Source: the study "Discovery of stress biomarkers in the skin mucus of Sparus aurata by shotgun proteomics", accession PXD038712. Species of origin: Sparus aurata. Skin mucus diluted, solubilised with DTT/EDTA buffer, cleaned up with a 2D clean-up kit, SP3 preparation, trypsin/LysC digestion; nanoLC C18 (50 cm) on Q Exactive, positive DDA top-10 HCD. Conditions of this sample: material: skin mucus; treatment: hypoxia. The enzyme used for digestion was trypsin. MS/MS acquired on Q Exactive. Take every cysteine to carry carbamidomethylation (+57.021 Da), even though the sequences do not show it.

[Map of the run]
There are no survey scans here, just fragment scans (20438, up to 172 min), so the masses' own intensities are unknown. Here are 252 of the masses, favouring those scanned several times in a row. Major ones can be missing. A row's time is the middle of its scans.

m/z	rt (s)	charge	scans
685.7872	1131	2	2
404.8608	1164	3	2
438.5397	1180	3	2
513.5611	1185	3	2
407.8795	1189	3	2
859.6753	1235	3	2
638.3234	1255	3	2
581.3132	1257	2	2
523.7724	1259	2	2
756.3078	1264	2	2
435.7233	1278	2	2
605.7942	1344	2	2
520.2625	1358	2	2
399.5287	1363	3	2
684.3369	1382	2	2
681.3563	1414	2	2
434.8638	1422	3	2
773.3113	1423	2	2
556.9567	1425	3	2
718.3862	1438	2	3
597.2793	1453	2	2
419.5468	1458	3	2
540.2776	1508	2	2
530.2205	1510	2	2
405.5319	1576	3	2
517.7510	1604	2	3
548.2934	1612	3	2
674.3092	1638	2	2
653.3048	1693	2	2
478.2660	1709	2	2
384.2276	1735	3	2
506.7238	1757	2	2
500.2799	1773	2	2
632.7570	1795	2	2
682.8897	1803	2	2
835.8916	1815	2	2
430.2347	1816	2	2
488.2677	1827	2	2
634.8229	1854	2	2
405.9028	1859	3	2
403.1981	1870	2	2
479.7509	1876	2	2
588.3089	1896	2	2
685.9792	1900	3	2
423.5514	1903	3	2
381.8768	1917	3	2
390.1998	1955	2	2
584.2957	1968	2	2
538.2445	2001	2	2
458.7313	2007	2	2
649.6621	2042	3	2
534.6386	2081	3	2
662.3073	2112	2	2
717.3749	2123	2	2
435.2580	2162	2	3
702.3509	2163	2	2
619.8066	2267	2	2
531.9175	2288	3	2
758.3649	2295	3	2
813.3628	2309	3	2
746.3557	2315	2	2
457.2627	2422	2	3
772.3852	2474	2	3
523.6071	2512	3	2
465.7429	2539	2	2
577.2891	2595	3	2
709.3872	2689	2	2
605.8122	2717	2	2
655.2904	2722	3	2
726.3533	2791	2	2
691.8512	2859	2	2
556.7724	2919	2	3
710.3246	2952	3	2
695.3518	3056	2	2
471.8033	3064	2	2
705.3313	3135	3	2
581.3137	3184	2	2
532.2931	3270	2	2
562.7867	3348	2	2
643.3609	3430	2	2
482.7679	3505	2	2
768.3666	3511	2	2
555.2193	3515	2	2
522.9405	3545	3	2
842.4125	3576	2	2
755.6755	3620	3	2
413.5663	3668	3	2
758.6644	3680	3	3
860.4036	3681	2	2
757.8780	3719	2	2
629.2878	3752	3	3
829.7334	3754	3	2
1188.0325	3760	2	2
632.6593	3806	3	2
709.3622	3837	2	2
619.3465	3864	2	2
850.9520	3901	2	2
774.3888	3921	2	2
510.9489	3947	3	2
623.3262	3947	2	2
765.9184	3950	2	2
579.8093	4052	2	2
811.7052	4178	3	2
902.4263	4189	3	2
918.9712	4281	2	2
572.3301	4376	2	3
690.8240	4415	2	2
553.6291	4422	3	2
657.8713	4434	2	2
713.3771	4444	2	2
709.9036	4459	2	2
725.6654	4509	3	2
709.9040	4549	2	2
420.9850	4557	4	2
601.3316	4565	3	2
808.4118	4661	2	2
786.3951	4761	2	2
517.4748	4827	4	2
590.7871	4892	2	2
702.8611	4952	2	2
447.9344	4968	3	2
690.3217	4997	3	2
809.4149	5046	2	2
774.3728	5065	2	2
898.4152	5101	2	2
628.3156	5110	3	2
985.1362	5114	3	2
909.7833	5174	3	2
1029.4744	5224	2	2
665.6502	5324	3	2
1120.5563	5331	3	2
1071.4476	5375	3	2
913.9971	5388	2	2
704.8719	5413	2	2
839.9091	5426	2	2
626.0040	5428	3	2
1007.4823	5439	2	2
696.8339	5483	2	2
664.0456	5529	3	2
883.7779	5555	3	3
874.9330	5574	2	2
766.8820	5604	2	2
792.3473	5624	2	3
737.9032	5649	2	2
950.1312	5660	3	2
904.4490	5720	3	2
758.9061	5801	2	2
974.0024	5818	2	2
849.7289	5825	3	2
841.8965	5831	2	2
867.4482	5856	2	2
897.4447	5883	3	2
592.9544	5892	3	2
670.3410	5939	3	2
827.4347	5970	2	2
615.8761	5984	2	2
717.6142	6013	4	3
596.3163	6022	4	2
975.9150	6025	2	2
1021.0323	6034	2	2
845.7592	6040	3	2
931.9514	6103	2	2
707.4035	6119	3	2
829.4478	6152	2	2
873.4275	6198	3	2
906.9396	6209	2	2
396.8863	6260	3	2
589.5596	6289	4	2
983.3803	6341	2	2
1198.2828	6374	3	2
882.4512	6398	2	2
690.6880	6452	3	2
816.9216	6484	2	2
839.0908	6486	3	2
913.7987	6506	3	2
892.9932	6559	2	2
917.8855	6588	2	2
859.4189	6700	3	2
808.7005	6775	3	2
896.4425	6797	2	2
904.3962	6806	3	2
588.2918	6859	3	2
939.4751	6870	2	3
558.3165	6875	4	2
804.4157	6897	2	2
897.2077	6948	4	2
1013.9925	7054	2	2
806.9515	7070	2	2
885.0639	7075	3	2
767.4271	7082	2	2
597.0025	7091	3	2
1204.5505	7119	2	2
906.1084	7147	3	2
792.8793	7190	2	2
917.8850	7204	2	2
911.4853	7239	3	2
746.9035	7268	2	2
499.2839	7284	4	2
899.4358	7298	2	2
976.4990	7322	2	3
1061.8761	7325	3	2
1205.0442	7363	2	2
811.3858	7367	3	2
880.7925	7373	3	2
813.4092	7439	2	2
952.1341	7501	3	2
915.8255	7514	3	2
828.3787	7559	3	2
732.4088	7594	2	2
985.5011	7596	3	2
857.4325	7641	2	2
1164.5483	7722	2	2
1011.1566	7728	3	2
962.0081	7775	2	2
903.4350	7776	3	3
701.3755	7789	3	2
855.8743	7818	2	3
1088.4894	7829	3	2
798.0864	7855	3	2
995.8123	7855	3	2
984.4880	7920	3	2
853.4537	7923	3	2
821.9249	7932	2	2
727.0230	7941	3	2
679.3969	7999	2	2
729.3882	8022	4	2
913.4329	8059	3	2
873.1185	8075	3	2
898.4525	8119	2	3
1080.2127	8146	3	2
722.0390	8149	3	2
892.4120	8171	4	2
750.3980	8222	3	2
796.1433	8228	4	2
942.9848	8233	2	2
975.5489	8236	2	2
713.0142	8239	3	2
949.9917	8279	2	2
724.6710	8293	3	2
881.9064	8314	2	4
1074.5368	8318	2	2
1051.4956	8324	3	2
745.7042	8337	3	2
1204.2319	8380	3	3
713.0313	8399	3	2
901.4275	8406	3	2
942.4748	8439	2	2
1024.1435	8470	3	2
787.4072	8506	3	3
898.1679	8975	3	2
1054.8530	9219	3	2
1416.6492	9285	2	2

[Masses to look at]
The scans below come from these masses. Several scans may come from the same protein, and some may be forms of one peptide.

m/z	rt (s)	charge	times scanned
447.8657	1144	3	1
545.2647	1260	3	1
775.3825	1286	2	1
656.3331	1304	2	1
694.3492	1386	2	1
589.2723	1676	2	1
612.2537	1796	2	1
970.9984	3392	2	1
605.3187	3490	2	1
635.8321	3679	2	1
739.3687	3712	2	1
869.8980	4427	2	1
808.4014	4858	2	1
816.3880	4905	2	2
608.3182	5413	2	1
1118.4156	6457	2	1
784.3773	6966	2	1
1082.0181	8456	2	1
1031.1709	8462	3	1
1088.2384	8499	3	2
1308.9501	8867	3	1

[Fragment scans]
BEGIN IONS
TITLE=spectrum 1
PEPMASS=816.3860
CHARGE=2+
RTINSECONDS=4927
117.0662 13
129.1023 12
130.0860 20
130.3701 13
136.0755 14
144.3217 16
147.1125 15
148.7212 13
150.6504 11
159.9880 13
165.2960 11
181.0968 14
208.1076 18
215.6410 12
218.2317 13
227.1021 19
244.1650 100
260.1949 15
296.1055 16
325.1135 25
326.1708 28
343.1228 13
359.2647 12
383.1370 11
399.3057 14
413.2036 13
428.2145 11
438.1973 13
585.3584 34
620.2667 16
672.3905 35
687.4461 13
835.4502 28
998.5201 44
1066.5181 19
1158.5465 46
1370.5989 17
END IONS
Best candidate: ESGSLCYYSPEVLK, 0.99
Labelled peaks: y9 = 1158.5465 | y8 = 998.5201 | y6 = 672.3905 | y5 = 585.3584 | internal-PEV = 326.1708 | y7 = 835.4502 | y1-NH3 = 130.0860 | y2 = 260.1949 | y1 = 147.1125 | imm Y = 136.0755 | internal-SPEV = 413.2036 | b4-H2O = 343.1228 | y3 = 359.2647 | y1-H2O = 129.1023

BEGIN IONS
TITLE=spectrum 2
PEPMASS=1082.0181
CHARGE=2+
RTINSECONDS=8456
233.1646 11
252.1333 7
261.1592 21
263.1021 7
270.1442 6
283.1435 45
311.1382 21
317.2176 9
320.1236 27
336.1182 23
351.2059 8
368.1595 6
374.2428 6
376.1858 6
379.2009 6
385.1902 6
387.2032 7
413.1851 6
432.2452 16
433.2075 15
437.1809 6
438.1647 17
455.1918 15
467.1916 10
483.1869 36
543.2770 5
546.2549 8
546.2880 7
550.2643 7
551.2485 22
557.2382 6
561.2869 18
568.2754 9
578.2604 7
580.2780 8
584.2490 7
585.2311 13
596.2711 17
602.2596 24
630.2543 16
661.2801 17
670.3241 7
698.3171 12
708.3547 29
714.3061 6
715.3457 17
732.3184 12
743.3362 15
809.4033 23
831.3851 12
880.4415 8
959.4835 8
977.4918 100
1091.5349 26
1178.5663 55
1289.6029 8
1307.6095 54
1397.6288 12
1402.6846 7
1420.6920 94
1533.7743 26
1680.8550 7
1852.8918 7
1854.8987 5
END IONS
Best candidate: FYGDFILESNPATFEDAVK, 0.99
Labelled peaks: y9 = 977.4918 | y13 = 1420.6920 | y11 = 1178.5663 | y12 = 1307.6095 | a2 = 283.1435 | b4 = 483.1869 | y6 = 708.3547 | internal-GDF = 320.1236 | y14 = 1533.7743 | y10 = 1091.5349 | a5 = 602.2596 | internal-YGD = 336.1182 | y7 = 809.4033 | internal-FI = 261.1592 | b2 = 311.1382 | y5 = 561.2869 | a6 = 715.3457 | internal-PATFED = 661.2801 | y4 = 432.2452 | b5 = 630.2543 | a4 = 455.1918 | b6 = 743.3362 | internal-GDFI = 433.2075 | internal-FI-CO = 233.1646 | y3 = 317.2176 | y12-H2O = 1289.6029 | y9-H2O = 959.4835 | y8 = 880.4415 | internal-PATFE = 546.2549 | y13-H2O = 1402.6846 | y15 = 1680.8550 | y17 = 1852.8918 | internal-DF = 263.1021 | internal-PAT-H2O = 252.1333 | b3 = 368.1595 | internal-FIL = 374.2428 | internal-PAT = 270.1442 | internal-DFI = 376.1858 | y5-H2O = 543.2770

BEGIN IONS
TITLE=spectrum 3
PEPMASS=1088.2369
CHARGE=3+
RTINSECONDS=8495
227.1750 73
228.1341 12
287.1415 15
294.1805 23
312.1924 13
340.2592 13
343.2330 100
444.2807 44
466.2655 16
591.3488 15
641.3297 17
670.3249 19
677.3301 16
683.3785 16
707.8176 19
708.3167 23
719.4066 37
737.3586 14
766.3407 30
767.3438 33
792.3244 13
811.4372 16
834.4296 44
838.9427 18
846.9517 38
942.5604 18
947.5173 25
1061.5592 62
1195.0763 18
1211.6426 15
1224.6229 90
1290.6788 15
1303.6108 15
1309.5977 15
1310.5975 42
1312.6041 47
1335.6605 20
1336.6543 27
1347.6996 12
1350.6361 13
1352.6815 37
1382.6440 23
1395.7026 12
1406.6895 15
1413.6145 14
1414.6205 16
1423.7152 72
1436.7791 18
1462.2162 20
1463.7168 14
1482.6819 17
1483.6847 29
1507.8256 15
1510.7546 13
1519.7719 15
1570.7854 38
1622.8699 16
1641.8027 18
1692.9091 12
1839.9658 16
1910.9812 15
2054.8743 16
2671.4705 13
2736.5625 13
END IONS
Best candidate: LLLNNDNLLREGAANAFAQYNLDQFTPVK, 0.99
Labelled peaks: y3 = 343.2330 | y10 = 1224.6229 | b2 = 227.1750 | y12 = 1423.7152 | y9 = 1061.5592 | y4 = 444.2807 | y7 = 834.4296 | b16++ = 846.9517 | y13 = 1570.7854 | y11 = 1352.6815 | y6 = 719.4066 | y11-NH3 iso1 = 1336.6543 | y8 = 947.5173 | y11-NH3 = 1335.6605 | y26++ = 1462.2162 | b13 = 1436.7791 | b15++ = 811.4372 | b17 = 1839.9658 | y5 = 591.3488 | y12-NH3 = 1406.6895 | b14 = 1507.8256 | b3 = 340.2592 | internal-LN = 228.1341 | b16 = 1692.9091

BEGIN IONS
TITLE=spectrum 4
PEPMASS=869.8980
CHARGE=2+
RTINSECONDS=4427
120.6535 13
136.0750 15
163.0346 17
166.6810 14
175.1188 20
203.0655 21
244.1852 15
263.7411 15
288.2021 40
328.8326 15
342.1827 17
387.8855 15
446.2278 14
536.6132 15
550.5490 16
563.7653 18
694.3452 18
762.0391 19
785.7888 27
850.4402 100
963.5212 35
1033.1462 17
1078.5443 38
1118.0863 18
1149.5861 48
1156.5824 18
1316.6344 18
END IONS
Best candidate: SDDSNAADIGVYQDIR, 0.99
Labelled peaks: y7 = 850.4402 | y10 = 1149.5861 | y2 = 288.2021 | y9 = 1078.5443 | y8 = 963.5212 | b2 = 203.0655 | y1 = 175.1188 | y5 = 694.3452 | imm Y = 136.0750

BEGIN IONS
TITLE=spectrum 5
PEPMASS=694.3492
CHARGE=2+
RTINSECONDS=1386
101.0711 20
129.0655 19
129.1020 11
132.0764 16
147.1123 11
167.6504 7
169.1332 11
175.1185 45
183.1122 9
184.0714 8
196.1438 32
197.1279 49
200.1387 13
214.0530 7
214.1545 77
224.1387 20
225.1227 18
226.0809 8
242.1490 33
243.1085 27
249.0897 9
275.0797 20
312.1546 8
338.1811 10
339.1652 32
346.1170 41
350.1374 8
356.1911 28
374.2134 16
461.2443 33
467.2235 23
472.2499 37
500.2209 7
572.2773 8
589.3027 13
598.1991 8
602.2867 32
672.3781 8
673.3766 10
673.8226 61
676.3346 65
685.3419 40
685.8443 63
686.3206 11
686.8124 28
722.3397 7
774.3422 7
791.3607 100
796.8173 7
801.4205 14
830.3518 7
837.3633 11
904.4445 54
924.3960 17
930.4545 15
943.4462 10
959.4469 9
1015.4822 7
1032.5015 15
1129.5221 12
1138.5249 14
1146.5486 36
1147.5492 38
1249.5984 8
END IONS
Best candidate: QINQLDSQSAQR, 0.99
Labelled peaks: y7 = 791.3607 | a2 = 214.1545 | y6 = 676.3346 | precursor-H2O++ iso1 = 685.8443 | y8 = 904.4445 | y1 = 175.1185 | precursor-H2O++ = 685.3419 | y10 iso1 = 1147.5492 | y10 = 1146.5486 | b2 = 242.1490 | y4 = 461.2443 | b3-NH3 = 339.1652 | b3 = 356.1911 | internal-NQ = 243.1085 | b4-NH3 = 467.2235 | a1 = 101.0711 | b2-H2O = 224.1387 | b2-NH3 = 225.1227 | y3 = 374.2134 | y9 = 1032.5015 | y5 = 589.3027 | y10-NH3 = 1129.5221 | b3-H2O = 338.1811 | y5-NH3 = 572.2773 | y9-NH3 = 1015.4822

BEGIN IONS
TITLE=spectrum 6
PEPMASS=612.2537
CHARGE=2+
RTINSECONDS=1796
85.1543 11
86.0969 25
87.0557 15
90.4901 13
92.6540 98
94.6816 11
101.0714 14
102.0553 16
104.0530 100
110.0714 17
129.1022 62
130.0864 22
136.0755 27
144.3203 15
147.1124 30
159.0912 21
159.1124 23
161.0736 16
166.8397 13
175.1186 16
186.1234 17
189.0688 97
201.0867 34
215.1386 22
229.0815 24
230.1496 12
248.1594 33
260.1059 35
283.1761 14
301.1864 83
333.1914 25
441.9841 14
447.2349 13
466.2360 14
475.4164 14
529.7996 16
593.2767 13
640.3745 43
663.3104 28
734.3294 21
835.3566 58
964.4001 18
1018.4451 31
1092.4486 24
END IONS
Best candidate: MGAEGDSENWK, 0.99
Labelled peaks: imm M = 104.0530 | b2 = 189.0688 | y1-H2O = 129.1022 | y7 = 835.3566 | b3 = 260.1059 | y1 = 147.1124 | y5 = 663.3104 | y2 = 333.1914 | y10 = 1092.4486 | y1-NH3 = 130.0864 | imm W = 159.0912 | y8 = 964.4001 | imm E = 102.0553 | a2 = 161.0736 | imm N = 87.0557 | y3 = 447.2349

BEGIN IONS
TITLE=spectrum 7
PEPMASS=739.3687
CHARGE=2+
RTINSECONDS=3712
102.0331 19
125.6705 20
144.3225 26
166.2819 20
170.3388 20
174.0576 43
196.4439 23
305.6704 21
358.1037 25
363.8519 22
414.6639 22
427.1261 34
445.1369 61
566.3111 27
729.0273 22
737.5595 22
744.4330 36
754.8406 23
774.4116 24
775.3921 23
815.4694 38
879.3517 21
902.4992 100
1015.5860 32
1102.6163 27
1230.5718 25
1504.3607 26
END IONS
Best candidate: (ac)-MDSSLSAAQIREK, 0.99
Labelled peaks: y8 = 902.4992 | b4-H2O = 445.1369 | b1 = 174.0576 | y7 = 815.4694 | y6 = 744.4330 | y9 = 1015.5860 | y10 = 1102.6163 | b3-H2O = 358.1037

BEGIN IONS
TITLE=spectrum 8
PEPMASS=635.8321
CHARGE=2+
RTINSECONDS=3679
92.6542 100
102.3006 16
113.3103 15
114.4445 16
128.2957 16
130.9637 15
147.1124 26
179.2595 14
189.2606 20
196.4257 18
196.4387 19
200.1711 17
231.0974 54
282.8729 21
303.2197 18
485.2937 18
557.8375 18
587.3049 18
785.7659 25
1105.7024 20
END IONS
Best candidate: no peptide assigned

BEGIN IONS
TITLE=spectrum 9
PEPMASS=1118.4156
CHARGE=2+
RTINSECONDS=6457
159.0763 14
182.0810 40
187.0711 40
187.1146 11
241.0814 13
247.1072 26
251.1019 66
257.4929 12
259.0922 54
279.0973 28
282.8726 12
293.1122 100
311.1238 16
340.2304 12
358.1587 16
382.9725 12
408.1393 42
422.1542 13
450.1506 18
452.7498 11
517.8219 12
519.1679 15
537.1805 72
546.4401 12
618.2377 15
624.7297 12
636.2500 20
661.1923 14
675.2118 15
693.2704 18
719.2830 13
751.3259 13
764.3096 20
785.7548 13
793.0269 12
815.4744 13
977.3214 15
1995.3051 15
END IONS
Best candidate: DYEEVGADSLGDEDDEGEEY, 0.90
Labelled peaks: y2-H2O = 293.1122 | b4 = 537.1805 | a2 = 251.1019 | internal-EE = 259.0922 | b3 = 408.1393 | internal-AD = 187.0711 | y1 = 182.0810 | b2 = 279.0973 | b5 = 636.2500 | b7 = 764.3096 | b6 = 693.2704 | y2 = 311.1238 | internal-EEV = 358.1587 | b4-H2O = 519.1679 | b5-H2O = 618.2377 | internal-AD-CO = 159.0763 | internal-EE-H2O = 241.0814 | y3-H2O = 422.1542

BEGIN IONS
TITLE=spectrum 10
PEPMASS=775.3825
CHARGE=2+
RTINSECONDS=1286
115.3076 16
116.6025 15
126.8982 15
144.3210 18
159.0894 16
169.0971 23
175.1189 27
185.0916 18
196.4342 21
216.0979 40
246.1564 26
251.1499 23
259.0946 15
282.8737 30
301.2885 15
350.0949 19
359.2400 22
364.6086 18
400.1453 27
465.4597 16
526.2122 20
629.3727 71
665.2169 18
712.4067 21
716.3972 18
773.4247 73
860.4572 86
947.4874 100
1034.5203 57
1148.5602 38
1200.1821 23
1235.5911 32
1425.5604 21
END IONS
Best candidate: VSQSNSSSGSGGGVLAR, 0.99
Labelled peaks: y11 = 947.4874 | y10 = 860.4572 | y9 = 773.4247 | y7 = 629.3727 | y12 = 1034.5203 | internal-SQ = 216.0979 | y13 = 1148.5602 | y14 = 1235.5911 | y1 = 175.1189 | y2 = 246.1564 | b2-H2O = 169.0971 | y3 = 359.2400 | y8 = 716.3972

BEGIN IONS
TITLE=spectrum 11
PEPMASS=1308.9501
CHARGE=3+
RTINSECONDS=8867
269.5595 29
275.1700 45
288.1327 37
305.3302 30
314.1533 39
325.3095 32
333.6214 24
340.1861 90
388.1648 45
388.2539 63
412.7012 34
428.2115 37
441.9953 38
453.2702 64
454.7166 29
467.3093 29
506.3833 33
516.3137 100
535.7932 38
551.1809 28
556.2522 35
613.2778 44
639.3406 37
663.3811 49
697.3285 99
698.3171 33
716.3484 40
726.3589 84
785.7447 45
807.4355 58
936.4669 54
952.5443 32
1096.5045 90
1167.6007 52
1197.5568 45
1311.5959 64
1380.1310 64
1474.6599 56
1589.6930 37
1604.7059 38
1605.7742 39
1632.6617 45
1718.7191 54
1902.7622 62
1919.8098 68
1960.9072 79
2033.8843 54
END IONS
Best candidate: GELQTWPELLPQLCNLLNSEDYNTCEGSFGALQK, 0.90
Labelled peaks: y5 = 516.3137 | b6-H2O = 697.3285 | internal-PEL = 340.1861 | y10 = 1096.5045 | internal-PQLCNL = 726.3589 | y17 = 1919.8098 | internal-PELL = 453.2702 | y12 = 1311.5959 | y3 = 388.2539 | y17-NH3 = 1902.7622 | y8 = 807.4355 | y13 = 1474.6599 | y9 = 936.4669 | y15 = 1718.7191 | b10 = 1167.6007 | y6 = 663.3811 | y2 = 275.1700 | internal-LCN = 388.1648 | y11 = 1197.5568 | internal-PQLCN = 613.2778 | y28++ = 1605.7742 | y14 = 1589.6930 | internal-TW = 288.1327 | b4 = 428.2115 | b6-NH3 = 698.3171

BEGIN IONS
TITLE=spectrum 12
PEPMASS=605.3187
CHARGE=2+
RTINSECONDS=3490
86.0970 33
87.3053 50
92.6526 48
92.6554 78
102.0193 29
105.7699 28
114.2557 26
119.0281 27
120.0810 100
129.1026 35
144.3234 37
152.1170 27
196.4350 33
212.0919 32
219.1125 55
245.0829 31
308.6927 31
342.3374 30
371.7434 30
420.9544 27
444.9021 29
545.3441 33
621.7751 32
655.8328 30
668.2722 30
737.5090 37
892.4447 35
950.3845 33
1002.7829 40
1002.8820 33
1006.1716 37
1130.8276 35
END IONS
Best candidate: unidentified

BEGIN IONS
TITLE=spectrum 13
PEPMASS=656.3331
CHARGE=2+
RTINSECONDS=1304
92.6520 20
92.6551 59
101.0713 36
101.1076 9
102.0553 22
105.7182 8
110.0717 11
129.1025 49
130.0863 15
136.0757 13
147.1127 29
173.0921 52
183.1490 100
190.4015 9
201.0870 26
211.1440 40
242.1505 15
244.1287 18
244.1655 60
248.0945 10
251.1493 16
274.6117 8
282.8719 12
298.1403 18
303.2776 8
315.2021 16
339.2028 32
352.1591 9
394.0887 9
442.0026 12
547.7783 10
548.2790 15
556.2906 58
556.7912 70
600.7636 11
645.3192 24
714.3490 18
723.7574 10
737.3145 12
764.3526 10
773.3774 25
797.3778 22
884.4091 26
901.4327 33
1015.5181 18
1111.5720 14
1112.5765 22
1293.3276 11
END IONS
Best candidate: AEPLQQNTDAPK, 0.99
Labelled peaks: y10++ iso1 = 556.7912 | y2 = 244.1655 | y10++ = 556.2906 | a2 = 173.0921 | y1-H2O = 129.1025 | imm Q = 101.0713 | y8 = 901.4327 | internal-PLQ = 339.2028 | y1 = 147.1127 | y8-NH3 = 884.4091 | b2 = 201.0870 | y7 = 773.3774 | y6 = 645.3192 | imm E = 102.0553 | b3 = 298.1403 | y3 = 315.2021 | y1-NH3 = 130.0863 | y10 = 1111.5720 | b7-NH3 = 764.3526 | y10-NH3++ = 547.7783 | imm K = 101.1076

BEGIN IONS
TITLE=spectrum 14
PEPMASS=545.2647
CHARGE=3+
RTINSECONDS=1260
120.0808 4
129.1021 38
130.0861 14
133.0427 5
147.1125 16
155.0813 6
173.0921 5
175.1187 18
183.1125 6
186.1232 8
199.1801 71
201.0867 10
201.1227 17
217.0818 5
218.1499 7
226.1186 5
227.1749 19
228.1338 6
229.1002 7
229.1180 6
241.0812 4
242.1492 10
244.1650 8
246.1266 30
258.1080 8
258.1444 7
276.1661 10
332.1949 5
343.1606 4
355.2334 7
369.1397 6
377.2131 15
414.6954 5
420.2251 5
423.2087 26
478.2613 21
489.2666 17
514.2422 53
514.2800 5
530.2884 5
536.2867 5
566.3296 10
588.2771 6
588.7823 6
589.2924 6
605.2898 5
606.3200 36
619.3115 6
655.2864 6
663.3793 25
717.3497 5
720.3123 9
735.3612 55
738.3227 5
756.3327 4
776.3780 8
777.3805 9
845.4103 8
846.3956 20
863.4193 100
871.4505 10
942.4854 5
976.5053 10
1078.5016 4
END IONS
Best candidate: CIGKPGSTLDNSEQK, 0.90
Labelled peaks: y1-H2O = 129.1021 | y4++ = 246.1266 | y1 = 147.1125 | y1-NH3 = 130.0861 | y6 = 720.3123 | y2-NH3 = 258.1444 | y11++ iso1 = 588.7823 | y11++ = 588.2771 | a1 = 133.0427 | y5 = 605.2898 | y10 = 1078.5016

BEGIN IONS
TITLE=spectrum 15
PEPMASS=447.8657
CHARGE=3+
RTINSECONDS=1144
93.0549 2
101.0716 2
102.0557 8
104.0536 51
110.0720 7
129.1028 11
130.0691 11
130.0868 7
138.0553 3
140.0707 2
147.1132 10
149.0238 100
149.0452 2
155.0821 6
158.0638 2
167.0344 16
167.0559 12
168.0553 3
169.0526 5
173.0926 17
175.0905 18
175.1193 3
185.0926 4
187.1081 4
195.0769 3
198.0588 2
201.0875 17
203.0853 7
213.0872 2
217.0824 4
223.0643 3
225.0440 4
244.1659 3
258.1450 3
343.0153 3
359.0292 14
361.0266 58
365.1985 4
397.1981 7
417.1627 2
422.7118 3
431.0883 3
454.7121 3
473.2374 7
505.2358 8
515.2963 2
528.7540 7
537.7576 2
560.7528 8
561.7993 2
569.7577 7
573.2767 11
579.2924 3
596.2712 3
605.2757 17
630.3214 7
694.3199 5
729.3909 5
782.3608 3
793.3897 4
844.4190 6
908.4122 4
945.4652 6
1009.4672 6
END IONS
Best candidate: MAETDVDRM(ox)EK picked at isotope +1, 0.99
Labelled peaks: imm M = 104.0536 | a2 = 175.0905 | y10++ = 605.2757 | y1-H2O = 129.1028 | y10-CH4SO++ = 573.2767 | y2-NH3++ = 130.0691 | y1 = 147.1132 | y8++ = 505.2358 | y9-H2O++ = 560.7528 | imm E = 102.0557 | y1-NH3 = 130.0868 | y5-CH4SO = 630.3214 | y9++ = 569.7577 | y6++ = 397.1981 | b2 = 203.0853 | y8-CH4SO++ = 473.2374 | y7-CH4SO = 844.4190 | y8 = 1009.4672 | y8-CH4SO = 945.4652 | y6-CH4SO = 729.3909 | y5 = 694.3199 | y6 = 793.3897 | y6-CH4SO++ = 365.1985 | y7 = 908.4122 | y7-CH4SO++ = 422.7118 | y7++ = 454.7121 | y2-H2O = 258.1450 | y4 = 579.2924 | y10-H2O++ = 596.2712 | y4-CH4SO = 515.2963 | y9-CH4SO++ = 537.7576 | internal-AETD = 417.1627

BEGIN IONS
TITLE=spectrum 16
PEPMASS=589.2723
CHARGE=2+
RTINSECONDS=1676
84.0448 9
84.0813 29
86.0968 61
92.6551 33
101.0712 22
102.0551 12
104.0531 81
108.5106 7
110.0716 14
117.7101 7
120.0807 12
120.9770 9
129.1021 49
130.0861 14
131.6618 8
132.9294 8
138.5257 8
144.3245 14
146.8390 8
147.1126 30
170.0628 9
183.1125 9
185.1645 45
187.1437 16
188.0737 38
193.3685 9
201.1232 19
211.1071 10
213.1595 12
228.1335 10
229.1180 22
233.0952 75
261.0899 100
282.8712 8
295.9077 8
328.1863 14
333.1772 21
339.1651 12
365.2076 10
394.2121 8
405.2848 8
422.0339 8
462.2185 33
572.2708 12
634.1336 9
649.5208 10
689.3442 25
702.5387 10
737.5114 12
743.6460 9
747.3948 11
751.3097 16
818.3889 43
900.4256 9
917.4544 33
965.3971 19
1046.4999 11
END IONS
Best candidate: MEVEVQEGEK, 0.99
Labelled peaks: b2 = 261.0899 | imm M = 104.0531 | a2 = 233.0952 | y1-H2O = 129.1021 | y7 = 818.3889 | y4 = 462.2185 | y8 = 917.4544 | y1 = 147.1126 | imm K-NH3 = 84.0813 | y6 = 689.3442 | internal-EV = 229.1180 | imm Q = 101.0712 | y3 = 333.1772 | internal-EV-CO = 201.1232 | internal-VEV = 328.1863 | y1-NH3 = 130.0861 | y5-H2O = 572.2708 | imm E = 102.0551 | y9 = 1046.4999 | internal-EV-H2O = 211.1071 | internal-VQ = 228.1335 | imm E-H2O = 84.0448 | y8-NH3 = 900.4256

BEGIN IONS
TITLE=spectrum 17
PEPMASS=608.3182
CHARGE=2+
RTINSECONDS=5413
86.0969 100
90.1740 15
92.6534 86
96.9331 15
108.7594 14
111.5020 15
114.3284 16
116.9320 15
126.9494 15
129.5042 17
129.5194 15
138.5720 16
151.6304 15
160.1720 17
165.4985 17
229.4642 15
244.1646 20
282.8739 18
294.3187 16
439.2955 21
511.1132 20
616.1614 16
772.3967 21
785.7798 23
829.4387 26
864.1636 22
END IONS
Best candidate: unassigned

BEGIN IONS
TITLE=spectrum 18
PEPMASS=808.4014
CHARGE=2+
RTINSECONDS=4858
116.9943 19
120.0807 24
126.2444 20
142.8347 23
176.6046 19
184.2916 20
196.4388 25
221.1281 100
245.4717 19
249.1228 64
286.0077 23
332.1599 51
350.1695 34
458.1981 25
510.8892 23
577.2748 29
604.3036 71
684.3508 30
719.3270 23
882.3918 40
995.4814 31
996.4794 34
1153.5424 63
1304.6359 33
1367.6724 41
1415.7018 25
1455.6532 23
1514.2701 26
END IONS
Best candidate: TFTLGTLYDARDDK, 0.99
Labelled peaks: a2 = 221.1281 | y5 = 604.3036 | b2 = 249.1228 | y10 = 1153.5424 | b3-H2O = 332.1599 | y12 = 1367.6724 | y7 = 882.3918 | b3 = 350.1695 | y8 iso1 = 996.4794 | y8 = 995.4814 | y10++ = 577.2748 | internal-DARD = 458.1981 | imm F = 120.0807 | y6 = 719.3270

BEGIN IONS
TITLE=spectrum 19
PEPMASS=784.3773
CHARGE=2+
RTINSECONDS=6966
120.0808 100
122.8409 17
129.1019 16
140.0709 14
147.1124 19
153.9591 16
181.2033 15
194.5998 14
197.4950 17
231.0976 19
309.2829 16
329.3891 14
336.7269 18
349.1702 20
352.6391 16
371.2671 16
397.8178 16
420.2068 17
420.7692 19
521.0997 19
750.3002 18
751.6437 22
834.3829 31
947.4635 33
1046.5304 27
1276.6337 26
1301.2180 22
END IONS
Best candidate: SGFTEVLDEVAASDK, 0.99
Labelled peaks: imm F = 120.0808 | y9 = 947.4635 | y8 = 834.3829 | y10 = 1046.5304 | y3 = 349.1702 | internal-TE = 231.0976 | y1 = 147.1124 | y4 = 420.2068 | y1-H2O = 129.1019

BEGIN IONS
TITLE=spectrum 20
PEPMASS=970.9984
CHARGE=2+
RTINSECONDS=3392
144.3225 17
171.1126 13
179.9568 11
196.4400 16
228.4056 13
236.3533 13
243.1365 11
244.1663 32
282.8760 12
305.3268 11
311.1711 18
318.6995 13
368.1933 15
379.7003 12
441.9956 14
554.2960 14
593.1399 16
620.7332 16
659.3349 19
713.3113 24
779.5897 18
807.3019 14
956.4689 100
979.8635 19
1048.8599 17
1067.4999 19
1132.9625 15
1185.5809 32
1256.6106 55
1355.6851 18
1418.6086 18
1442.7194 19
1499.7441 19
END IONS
Best candidate: LGLSAGSVATQPAETNAEPK, 0.90
Labelled peaks: y9 = 956.4689 | y12 = 1256.6106 | y11 = 1185.5809 | y2 = 244.1663 | y10-NH3 = 1067.4999 | y6 = 659.3349 | y14 = 1442.7194 | y15 = 1499.7441 | y13 = 1355.6851 | b2 = 171.1126

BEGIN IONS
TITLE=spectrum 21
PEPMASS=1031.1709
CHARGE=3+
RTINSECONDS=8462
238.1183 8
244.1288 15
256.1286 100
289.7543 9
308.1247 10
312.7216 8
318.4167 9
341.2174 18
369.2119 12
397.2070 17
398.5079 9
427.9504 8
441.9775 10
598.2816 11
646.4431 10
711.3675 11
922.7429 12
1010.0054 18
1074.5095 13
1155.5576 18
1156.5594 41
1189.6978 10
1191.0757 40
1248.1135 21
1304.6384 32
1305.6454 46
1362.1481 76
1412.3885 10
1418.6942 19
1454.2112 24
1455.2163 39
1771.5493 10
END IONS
Best candidate: SPAIDNLAYEYEREGLYEQAYQLLSR, 0.90
Labelled peaks: b3 = 256.1286 | y22++ = 1362.1481 | y19++ = 1191.0757 | y21++ = 1304.6384 | y24++ = 1454.2112 | y23++ = 1418.6942 | y18++ = 1155.5576 | a4 = 341.2174 | internal-PAID = 397.2070 | b10 = 1074.5095 | b4 = 369.2119 | b6 = 598.2816 | b7 = 711.3675 | b3-H2O = 238.1183

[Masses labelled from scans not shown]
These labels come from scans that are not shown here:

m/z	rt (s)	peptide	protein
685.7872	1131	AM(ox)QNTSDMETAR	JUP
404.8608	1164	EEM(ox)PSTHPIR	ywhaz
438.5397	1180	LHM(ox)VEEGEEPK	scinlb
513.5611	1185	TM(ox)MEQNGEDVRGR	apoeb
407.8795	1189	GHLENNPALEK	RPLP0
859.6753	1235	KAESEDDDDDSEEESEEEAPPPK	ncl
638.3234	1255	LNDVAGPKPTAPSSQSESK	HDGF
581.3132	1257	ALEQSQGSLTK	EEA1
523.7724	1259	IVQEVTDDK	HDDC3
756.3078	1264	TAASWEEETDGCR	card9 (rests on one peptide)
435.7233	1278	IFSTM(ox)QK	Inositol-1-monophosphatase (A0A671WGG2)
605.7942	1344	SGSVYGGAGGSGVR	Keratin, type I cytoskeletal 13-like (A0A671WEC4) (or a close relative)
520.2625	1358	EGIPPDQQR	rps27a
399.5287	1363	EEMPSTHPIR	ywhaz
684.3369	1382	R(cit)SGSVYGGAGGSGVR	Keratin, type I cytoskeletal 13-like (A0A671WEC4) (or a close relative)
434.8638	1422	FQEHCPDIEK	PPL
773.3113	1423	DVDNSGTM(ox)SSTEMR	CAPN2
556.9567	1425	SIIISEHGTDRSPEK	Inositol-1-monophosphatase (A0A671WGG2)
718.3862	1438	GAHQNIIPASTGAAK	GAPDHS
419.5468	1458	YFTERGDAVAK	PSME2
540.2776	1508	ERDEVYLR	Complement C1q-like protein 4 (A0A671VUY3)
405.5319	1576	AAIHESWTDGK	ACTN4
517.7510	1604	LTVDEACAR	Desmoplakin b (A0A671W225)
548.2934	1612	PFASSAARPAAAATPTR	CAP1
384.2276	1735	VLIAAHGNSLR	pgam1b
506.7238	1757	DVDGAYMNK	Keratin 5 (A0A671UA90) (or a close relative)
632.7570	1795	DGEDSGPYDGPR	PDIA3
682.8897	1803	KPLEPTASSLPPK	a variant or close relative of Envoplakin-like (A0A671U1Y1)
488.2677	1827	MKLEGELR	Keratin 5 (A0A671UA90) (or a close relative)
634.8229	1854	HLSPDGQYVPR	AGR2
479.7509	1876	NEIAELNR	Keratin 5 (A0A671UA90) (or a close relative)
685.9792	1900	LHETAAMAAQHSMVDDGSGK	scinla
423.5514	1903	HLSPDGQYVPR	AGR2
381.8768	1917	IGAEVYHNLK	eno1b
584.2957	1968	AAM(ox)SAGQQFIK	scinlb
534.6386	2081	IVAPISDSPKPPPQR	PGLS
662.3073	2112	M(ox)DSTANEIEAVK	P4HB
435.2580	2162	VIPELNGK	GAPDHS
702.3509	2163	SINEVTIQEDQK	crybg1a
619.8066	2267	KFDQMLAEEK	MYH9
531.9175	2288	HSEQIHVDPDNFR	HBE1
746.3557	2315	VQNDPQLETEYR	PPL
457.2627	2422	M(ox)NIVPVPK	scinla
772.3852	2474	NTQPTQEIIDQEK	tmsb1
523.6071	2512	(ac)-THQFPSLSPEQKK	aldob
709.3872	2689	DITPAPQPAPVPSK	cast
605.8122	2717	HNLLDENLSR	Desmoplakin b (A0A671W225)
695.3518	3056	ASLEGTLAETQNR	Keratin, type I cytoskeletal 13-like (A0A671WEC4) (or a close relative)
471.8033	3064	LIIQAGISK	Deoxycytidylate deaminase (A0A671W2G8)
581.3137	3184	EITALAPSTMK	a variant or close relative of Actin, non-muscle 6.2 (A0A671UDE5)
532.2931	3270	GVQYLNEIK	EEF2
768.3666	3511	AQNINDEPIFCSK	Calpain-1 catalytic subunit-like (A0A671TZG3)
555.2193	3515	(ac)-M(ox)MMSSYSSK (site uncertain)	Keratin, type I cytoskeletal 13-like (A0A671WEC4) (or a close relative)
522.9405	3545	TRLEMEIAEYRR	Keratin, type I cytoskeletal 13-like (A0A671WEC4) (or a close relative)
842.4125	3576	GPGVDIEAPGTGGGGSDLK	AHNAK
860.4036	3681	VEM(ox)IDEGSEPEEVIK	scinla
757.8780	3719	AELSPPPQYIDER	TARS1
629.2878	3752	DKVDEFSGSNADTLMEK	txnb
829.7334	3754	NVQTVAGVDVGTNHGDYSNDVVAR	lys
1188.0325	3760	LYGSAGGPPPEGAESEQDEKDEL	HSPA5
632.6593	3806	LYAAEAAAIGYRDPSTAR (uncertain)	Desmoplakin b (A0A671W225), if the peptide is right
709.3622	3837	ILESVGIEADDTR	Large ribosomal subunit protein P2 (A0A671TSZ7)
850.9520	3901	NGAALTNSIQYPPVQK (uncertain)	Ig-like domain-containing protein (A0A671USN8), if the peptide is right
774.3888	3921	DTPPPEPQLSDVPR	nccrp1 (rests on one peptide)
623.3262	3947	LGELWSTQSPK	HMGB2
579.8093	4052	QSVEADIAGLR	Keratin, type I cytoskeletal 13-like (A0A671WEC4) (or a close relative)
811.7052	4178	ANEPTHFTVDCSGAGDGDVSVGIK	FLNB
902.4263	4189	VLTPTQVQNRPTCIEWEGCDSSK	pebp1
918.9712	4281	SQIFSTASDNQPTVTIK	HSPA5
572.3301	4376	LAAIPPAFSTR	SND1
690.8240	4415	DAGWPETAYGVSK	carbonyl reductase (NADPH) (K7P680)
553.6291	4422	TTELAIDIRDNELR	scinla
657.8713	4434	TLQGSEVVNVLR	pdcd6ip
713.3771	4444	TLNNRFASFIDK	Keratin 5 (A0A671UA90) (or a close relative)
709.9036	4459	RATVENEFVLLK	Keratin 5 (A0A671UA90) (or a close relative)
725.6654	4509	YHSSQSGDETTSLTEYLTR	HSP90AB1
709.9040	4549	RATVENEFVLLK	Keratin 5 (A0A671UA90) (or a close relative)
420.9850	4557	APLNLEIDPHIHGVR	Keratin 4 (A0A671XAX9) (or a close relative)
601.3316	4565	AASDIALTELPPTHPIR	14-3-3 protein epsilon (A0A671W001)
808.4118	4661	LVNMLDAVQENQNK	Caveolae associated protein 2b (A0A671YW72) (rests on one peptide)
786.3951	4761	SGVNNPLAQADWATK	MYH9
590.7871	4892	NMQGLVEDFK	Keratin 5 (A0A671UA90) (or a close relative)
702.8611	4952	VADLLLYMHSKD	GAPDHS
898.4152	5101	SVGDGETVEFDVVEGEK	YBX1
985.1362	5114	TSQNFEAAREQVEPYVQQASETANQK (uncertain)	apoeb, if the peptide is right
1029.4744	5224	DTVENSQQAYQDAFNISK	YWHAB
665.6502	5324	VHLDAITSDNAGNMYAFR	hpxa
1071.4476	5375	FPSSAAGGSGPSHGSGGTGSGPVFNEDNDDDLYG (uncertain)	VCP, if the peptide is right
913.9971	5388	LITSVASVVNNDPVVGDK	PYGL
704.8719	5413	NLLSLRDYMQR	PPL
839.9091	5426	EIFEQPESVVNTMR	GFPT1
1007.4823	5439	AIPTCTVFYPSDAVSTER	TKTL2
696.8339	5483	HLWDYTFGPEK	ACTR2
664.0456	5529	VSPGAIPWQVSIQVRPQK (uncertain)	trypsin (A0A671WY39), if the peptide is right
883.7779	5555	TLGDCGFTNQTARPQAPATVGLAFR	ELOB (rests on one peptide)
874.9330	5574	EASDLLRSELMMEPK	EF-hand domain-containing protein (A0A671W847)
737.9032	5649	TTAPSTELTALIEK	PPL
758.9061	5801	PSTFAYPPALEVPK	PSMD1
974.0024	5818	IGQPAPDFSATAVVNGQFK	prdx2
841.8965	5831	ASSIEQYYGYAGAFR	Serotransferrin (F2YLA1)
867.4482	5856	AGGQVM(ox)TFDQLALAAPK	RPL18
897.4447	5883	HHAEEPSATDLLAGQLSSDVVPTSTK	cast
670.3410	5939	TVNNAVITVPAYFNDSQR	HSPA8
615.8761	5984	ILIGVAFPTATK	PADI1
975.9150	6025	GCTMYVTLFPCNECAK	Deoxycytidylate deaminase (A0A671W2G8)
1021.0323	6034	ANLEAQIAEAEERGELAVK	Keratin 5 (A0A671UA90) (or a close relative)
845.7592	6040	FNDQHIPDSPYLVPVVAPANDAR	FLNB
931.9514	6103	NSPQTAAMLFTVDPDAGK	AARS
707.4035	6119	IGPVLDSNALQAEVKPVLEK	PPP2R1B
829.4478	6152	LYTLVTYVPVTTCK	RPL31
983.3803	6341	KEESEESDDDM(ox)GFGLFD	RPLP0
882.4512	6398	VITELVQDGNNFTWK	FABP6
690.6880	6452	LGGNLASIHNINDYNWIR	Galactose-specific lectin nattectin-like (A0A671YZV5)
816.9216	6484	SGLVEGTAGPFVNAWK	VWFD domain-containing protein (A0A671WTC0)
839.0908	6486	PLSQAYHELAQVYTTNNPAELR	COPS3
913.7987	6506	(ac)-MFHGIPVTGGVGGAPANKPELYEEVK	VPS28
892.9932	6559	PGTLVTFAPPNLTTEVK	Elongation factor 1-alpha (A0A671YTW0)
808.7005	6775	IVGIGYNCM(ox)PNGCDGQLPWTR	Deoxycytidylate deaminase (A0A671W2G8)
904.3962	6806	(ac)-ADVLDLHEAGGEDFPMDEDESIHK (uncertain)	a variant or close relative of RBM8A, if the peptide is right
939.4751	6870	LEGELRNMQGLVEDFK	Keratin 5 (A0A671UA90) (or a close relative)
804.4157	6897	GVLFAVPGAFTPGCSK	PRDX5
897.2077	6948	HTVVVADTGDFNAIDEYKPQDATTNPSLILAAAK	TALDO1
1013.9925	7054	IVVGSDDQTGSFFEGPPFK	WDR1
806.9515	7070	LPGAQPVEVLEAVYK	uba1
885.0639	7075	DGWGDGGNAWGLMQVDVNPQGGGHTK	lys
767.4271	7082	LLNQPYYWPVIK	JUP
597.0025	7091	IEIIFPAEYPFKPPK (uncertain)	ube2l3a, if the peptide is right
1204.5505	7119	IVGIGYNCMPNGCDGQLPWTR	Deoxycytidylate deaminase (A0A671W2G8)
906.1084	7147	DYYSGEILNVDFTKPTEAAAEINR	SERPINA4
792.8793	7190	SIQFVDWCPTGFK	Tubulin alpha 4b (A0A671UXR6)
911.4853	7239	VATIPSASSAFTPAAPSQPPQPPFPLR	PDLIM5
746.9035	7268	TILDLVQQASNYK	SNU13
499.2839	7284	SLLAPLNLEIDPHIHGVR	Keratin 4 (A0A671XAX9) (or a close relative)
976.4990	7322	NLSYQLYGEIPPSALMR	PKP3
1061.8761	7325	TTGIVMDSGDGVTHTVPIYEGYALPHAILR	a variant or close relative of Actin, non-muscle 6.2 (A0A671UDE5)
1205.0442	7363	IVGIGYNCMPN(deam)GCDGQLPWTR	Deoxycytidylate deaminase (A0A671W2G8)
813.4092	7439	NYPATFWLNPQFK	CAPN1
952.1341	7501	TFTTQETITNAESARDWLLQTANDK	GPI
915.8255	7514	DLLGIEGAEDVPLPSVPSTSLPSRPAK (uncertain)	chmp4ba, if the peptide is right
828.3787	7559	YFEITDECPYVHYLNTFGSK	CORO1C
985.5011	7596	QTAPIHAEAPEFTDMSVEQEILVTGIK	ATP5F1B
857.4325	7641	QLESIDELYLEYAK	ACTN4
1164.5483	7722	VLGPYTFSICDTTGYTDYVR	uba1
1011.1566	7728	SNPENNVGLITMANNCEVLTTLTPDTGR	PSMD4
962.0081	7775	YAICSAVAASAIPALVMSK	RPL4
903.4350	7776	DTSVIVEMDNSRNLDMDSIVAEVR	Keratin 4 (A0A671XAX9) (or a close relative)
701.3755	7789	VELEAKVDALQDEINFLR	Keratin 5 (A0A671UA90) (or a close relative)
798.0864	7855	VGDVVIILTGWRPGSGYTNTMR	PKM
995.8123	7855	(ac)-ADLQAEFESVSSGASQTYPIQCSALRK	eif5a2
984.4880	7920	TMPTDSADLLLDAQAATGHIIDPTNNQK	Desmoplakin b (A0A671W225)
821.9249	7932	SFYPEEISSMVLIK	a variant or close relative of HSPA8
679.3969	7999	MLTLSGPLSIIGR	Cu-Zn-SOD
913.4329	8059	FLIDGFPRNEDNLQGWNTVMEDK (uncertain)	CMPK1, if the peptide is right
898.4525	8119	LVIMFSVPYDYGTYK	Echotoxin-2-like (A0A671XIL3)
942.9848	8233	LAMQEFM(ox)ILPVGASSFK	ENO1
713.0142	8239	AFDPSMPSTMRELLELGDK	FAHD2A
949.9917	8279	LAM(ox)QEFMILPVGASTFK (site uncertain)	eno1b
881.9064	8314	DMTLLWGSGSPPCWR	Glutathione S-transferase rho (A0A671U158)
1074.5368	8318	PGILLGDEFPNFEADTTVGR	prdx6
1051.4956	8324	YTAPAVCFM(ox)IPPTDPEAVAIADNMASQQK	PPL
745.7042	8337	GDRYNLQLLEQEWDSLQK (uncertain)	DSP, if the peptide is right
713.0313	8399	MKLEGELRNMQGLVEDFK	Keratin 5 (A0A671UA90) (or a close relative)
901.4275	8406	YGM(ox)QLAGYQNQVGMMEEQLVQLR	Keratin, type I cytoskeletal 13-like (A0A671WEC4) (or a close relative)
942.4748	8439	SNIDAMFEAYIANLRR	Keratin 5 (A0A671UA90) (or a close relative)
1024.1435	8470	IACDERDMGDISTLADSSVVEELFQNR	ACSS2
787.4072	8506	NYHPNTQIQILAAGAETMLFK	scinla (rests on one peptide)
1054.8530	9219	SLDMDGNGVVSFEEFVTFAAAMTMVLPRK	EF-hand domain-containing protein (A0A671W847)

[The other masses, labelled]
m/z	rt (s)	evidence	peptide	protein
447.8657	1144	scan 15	MAETDVDRM(ox)EK picked at isotope +1	Lysozyme g (A0A671VMJ2)
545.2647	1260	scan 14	CIGKPGSTLDNSEQK	Tim13
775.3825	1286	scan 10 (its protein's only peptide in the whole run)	VSQSNSSSGSGGGVLAR	ZFR (rests on one peptide)
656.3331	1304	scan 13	AEPLQQNTDAPK	niban1a
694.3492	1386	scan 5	QINQLDSQSAQR	fga
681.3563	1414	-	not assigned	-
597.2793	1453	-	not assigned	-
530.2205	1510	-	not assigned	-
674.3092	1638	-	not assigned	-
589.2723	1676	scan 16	MEVEVQEGEK	PSMD1
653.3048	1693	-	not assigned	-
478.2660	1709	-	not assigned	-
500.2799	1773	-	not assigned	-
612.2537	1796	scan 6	MGAEGDSENWK	LDHA
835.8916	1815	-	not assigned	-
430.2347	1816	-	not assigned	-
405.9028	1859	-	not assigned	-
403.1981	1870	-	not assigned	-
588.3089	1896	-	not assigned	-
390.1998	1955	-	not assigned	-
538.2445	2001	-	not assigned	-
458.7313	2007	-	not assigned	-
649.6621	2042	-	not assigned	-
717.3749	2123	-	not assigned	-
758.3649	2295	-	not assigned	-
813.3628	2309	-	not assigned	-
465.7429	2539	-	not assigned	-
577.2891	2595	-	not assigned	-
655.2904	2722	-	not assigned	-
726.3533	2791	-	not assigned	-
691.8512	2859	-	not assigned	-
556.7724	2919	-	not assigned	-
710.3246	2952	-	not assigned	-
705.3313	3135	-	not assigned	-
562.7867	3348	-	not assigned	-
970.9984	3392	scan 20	LGLSAGSVATQPAETNAEPK	zc3h11a
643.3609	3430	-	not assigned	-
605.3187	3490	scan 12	not assigned	-
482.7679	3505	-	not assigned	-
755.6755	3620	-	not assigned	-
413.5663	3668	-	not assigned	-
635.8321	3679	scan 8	not assigned	-
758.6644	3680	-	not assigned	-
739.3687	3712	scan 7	(ac)-MDSSLSAAQIREK	AARS
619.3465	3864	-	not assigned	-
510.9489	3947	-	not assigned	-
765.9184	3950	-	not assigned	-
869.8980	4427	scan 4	SDDSNAADIGVYQDIR	PRKCD
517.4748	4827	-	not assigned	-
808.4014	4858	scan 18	TFTLGTLYDARDDK	Neoverrucotoxin subunit beta-like (A0A671Y352)
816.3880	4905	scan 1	ESGSLCYYSPEVLK	MLKL
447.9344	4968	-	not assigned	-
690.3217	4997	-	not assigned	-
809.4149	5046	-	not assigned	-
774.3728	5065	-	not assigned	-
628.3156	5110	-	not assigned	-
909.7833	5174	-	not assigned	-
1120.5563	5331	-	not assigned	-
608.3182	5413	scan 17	not assigned	-
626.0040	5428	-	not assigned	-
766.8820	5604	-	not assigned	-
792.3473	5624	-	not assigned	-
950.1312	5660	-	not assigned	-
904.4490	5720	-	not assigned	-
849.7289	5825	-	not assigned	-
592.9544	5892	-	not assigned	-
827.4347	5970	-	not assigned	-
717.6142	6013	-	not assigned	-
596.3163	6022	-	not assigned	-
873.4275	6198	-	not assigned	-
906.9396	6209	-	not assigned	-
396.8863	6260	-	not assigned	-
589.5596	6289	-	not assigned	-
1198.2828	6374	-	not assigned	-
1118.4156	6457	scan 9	DYEEVGADSLGDEDDEGEEY	a variant or close relative of Tubulin alpha 4b (A0A671UXR6)
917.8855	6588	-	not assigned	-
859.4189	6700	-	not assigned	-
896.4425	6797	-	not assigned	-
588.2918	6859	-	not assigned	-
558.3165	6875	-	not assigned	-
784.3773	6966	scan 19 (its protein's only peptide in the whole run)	SGFTEVLDEVAASDK	NAGK (rests on one peptide)
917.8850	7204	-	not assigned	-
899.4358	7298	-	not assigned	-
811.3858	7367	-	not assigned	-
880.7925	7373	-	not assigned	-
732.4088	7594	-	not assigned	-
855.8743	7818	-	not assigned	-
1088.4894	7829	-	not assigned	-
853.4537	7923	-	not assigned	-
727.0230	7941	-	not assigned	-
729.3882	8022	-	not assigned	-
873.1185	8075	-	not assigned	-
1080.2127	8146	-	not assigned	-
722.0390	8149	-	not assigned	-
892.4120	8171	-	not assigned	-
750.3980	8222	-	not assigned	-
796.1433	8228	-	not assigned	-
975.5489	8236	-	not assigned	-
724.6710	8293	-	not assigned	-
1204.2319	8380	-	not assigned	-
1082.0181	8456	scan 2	FYGDFILESNPATFEDAVK	Neoverrucotoxin subunit beta-like (A0A671Y352)
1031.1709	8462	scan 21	SPAIDNLAYEYEREGLYEQAYQLLSR	TRADD
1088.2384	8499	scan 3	LLLNNDNLLREGAANAFAQYNLDQFTPVK	CAPZA2
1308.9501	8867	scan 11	GELQTWPELLPQLCNLLNSEDYNTCEGSFGALQK	Transportin 2 (A0A671WT06)
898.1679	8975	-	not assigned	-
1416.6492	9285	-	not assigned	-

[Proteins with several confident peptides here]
- Scans 2 and 18: 2 peptides of Neoverrucotoxin subunit beta-like (LOC115571480, A0A671Y352). These scans cover residues 15-28 and 203-221 of its 701 residues.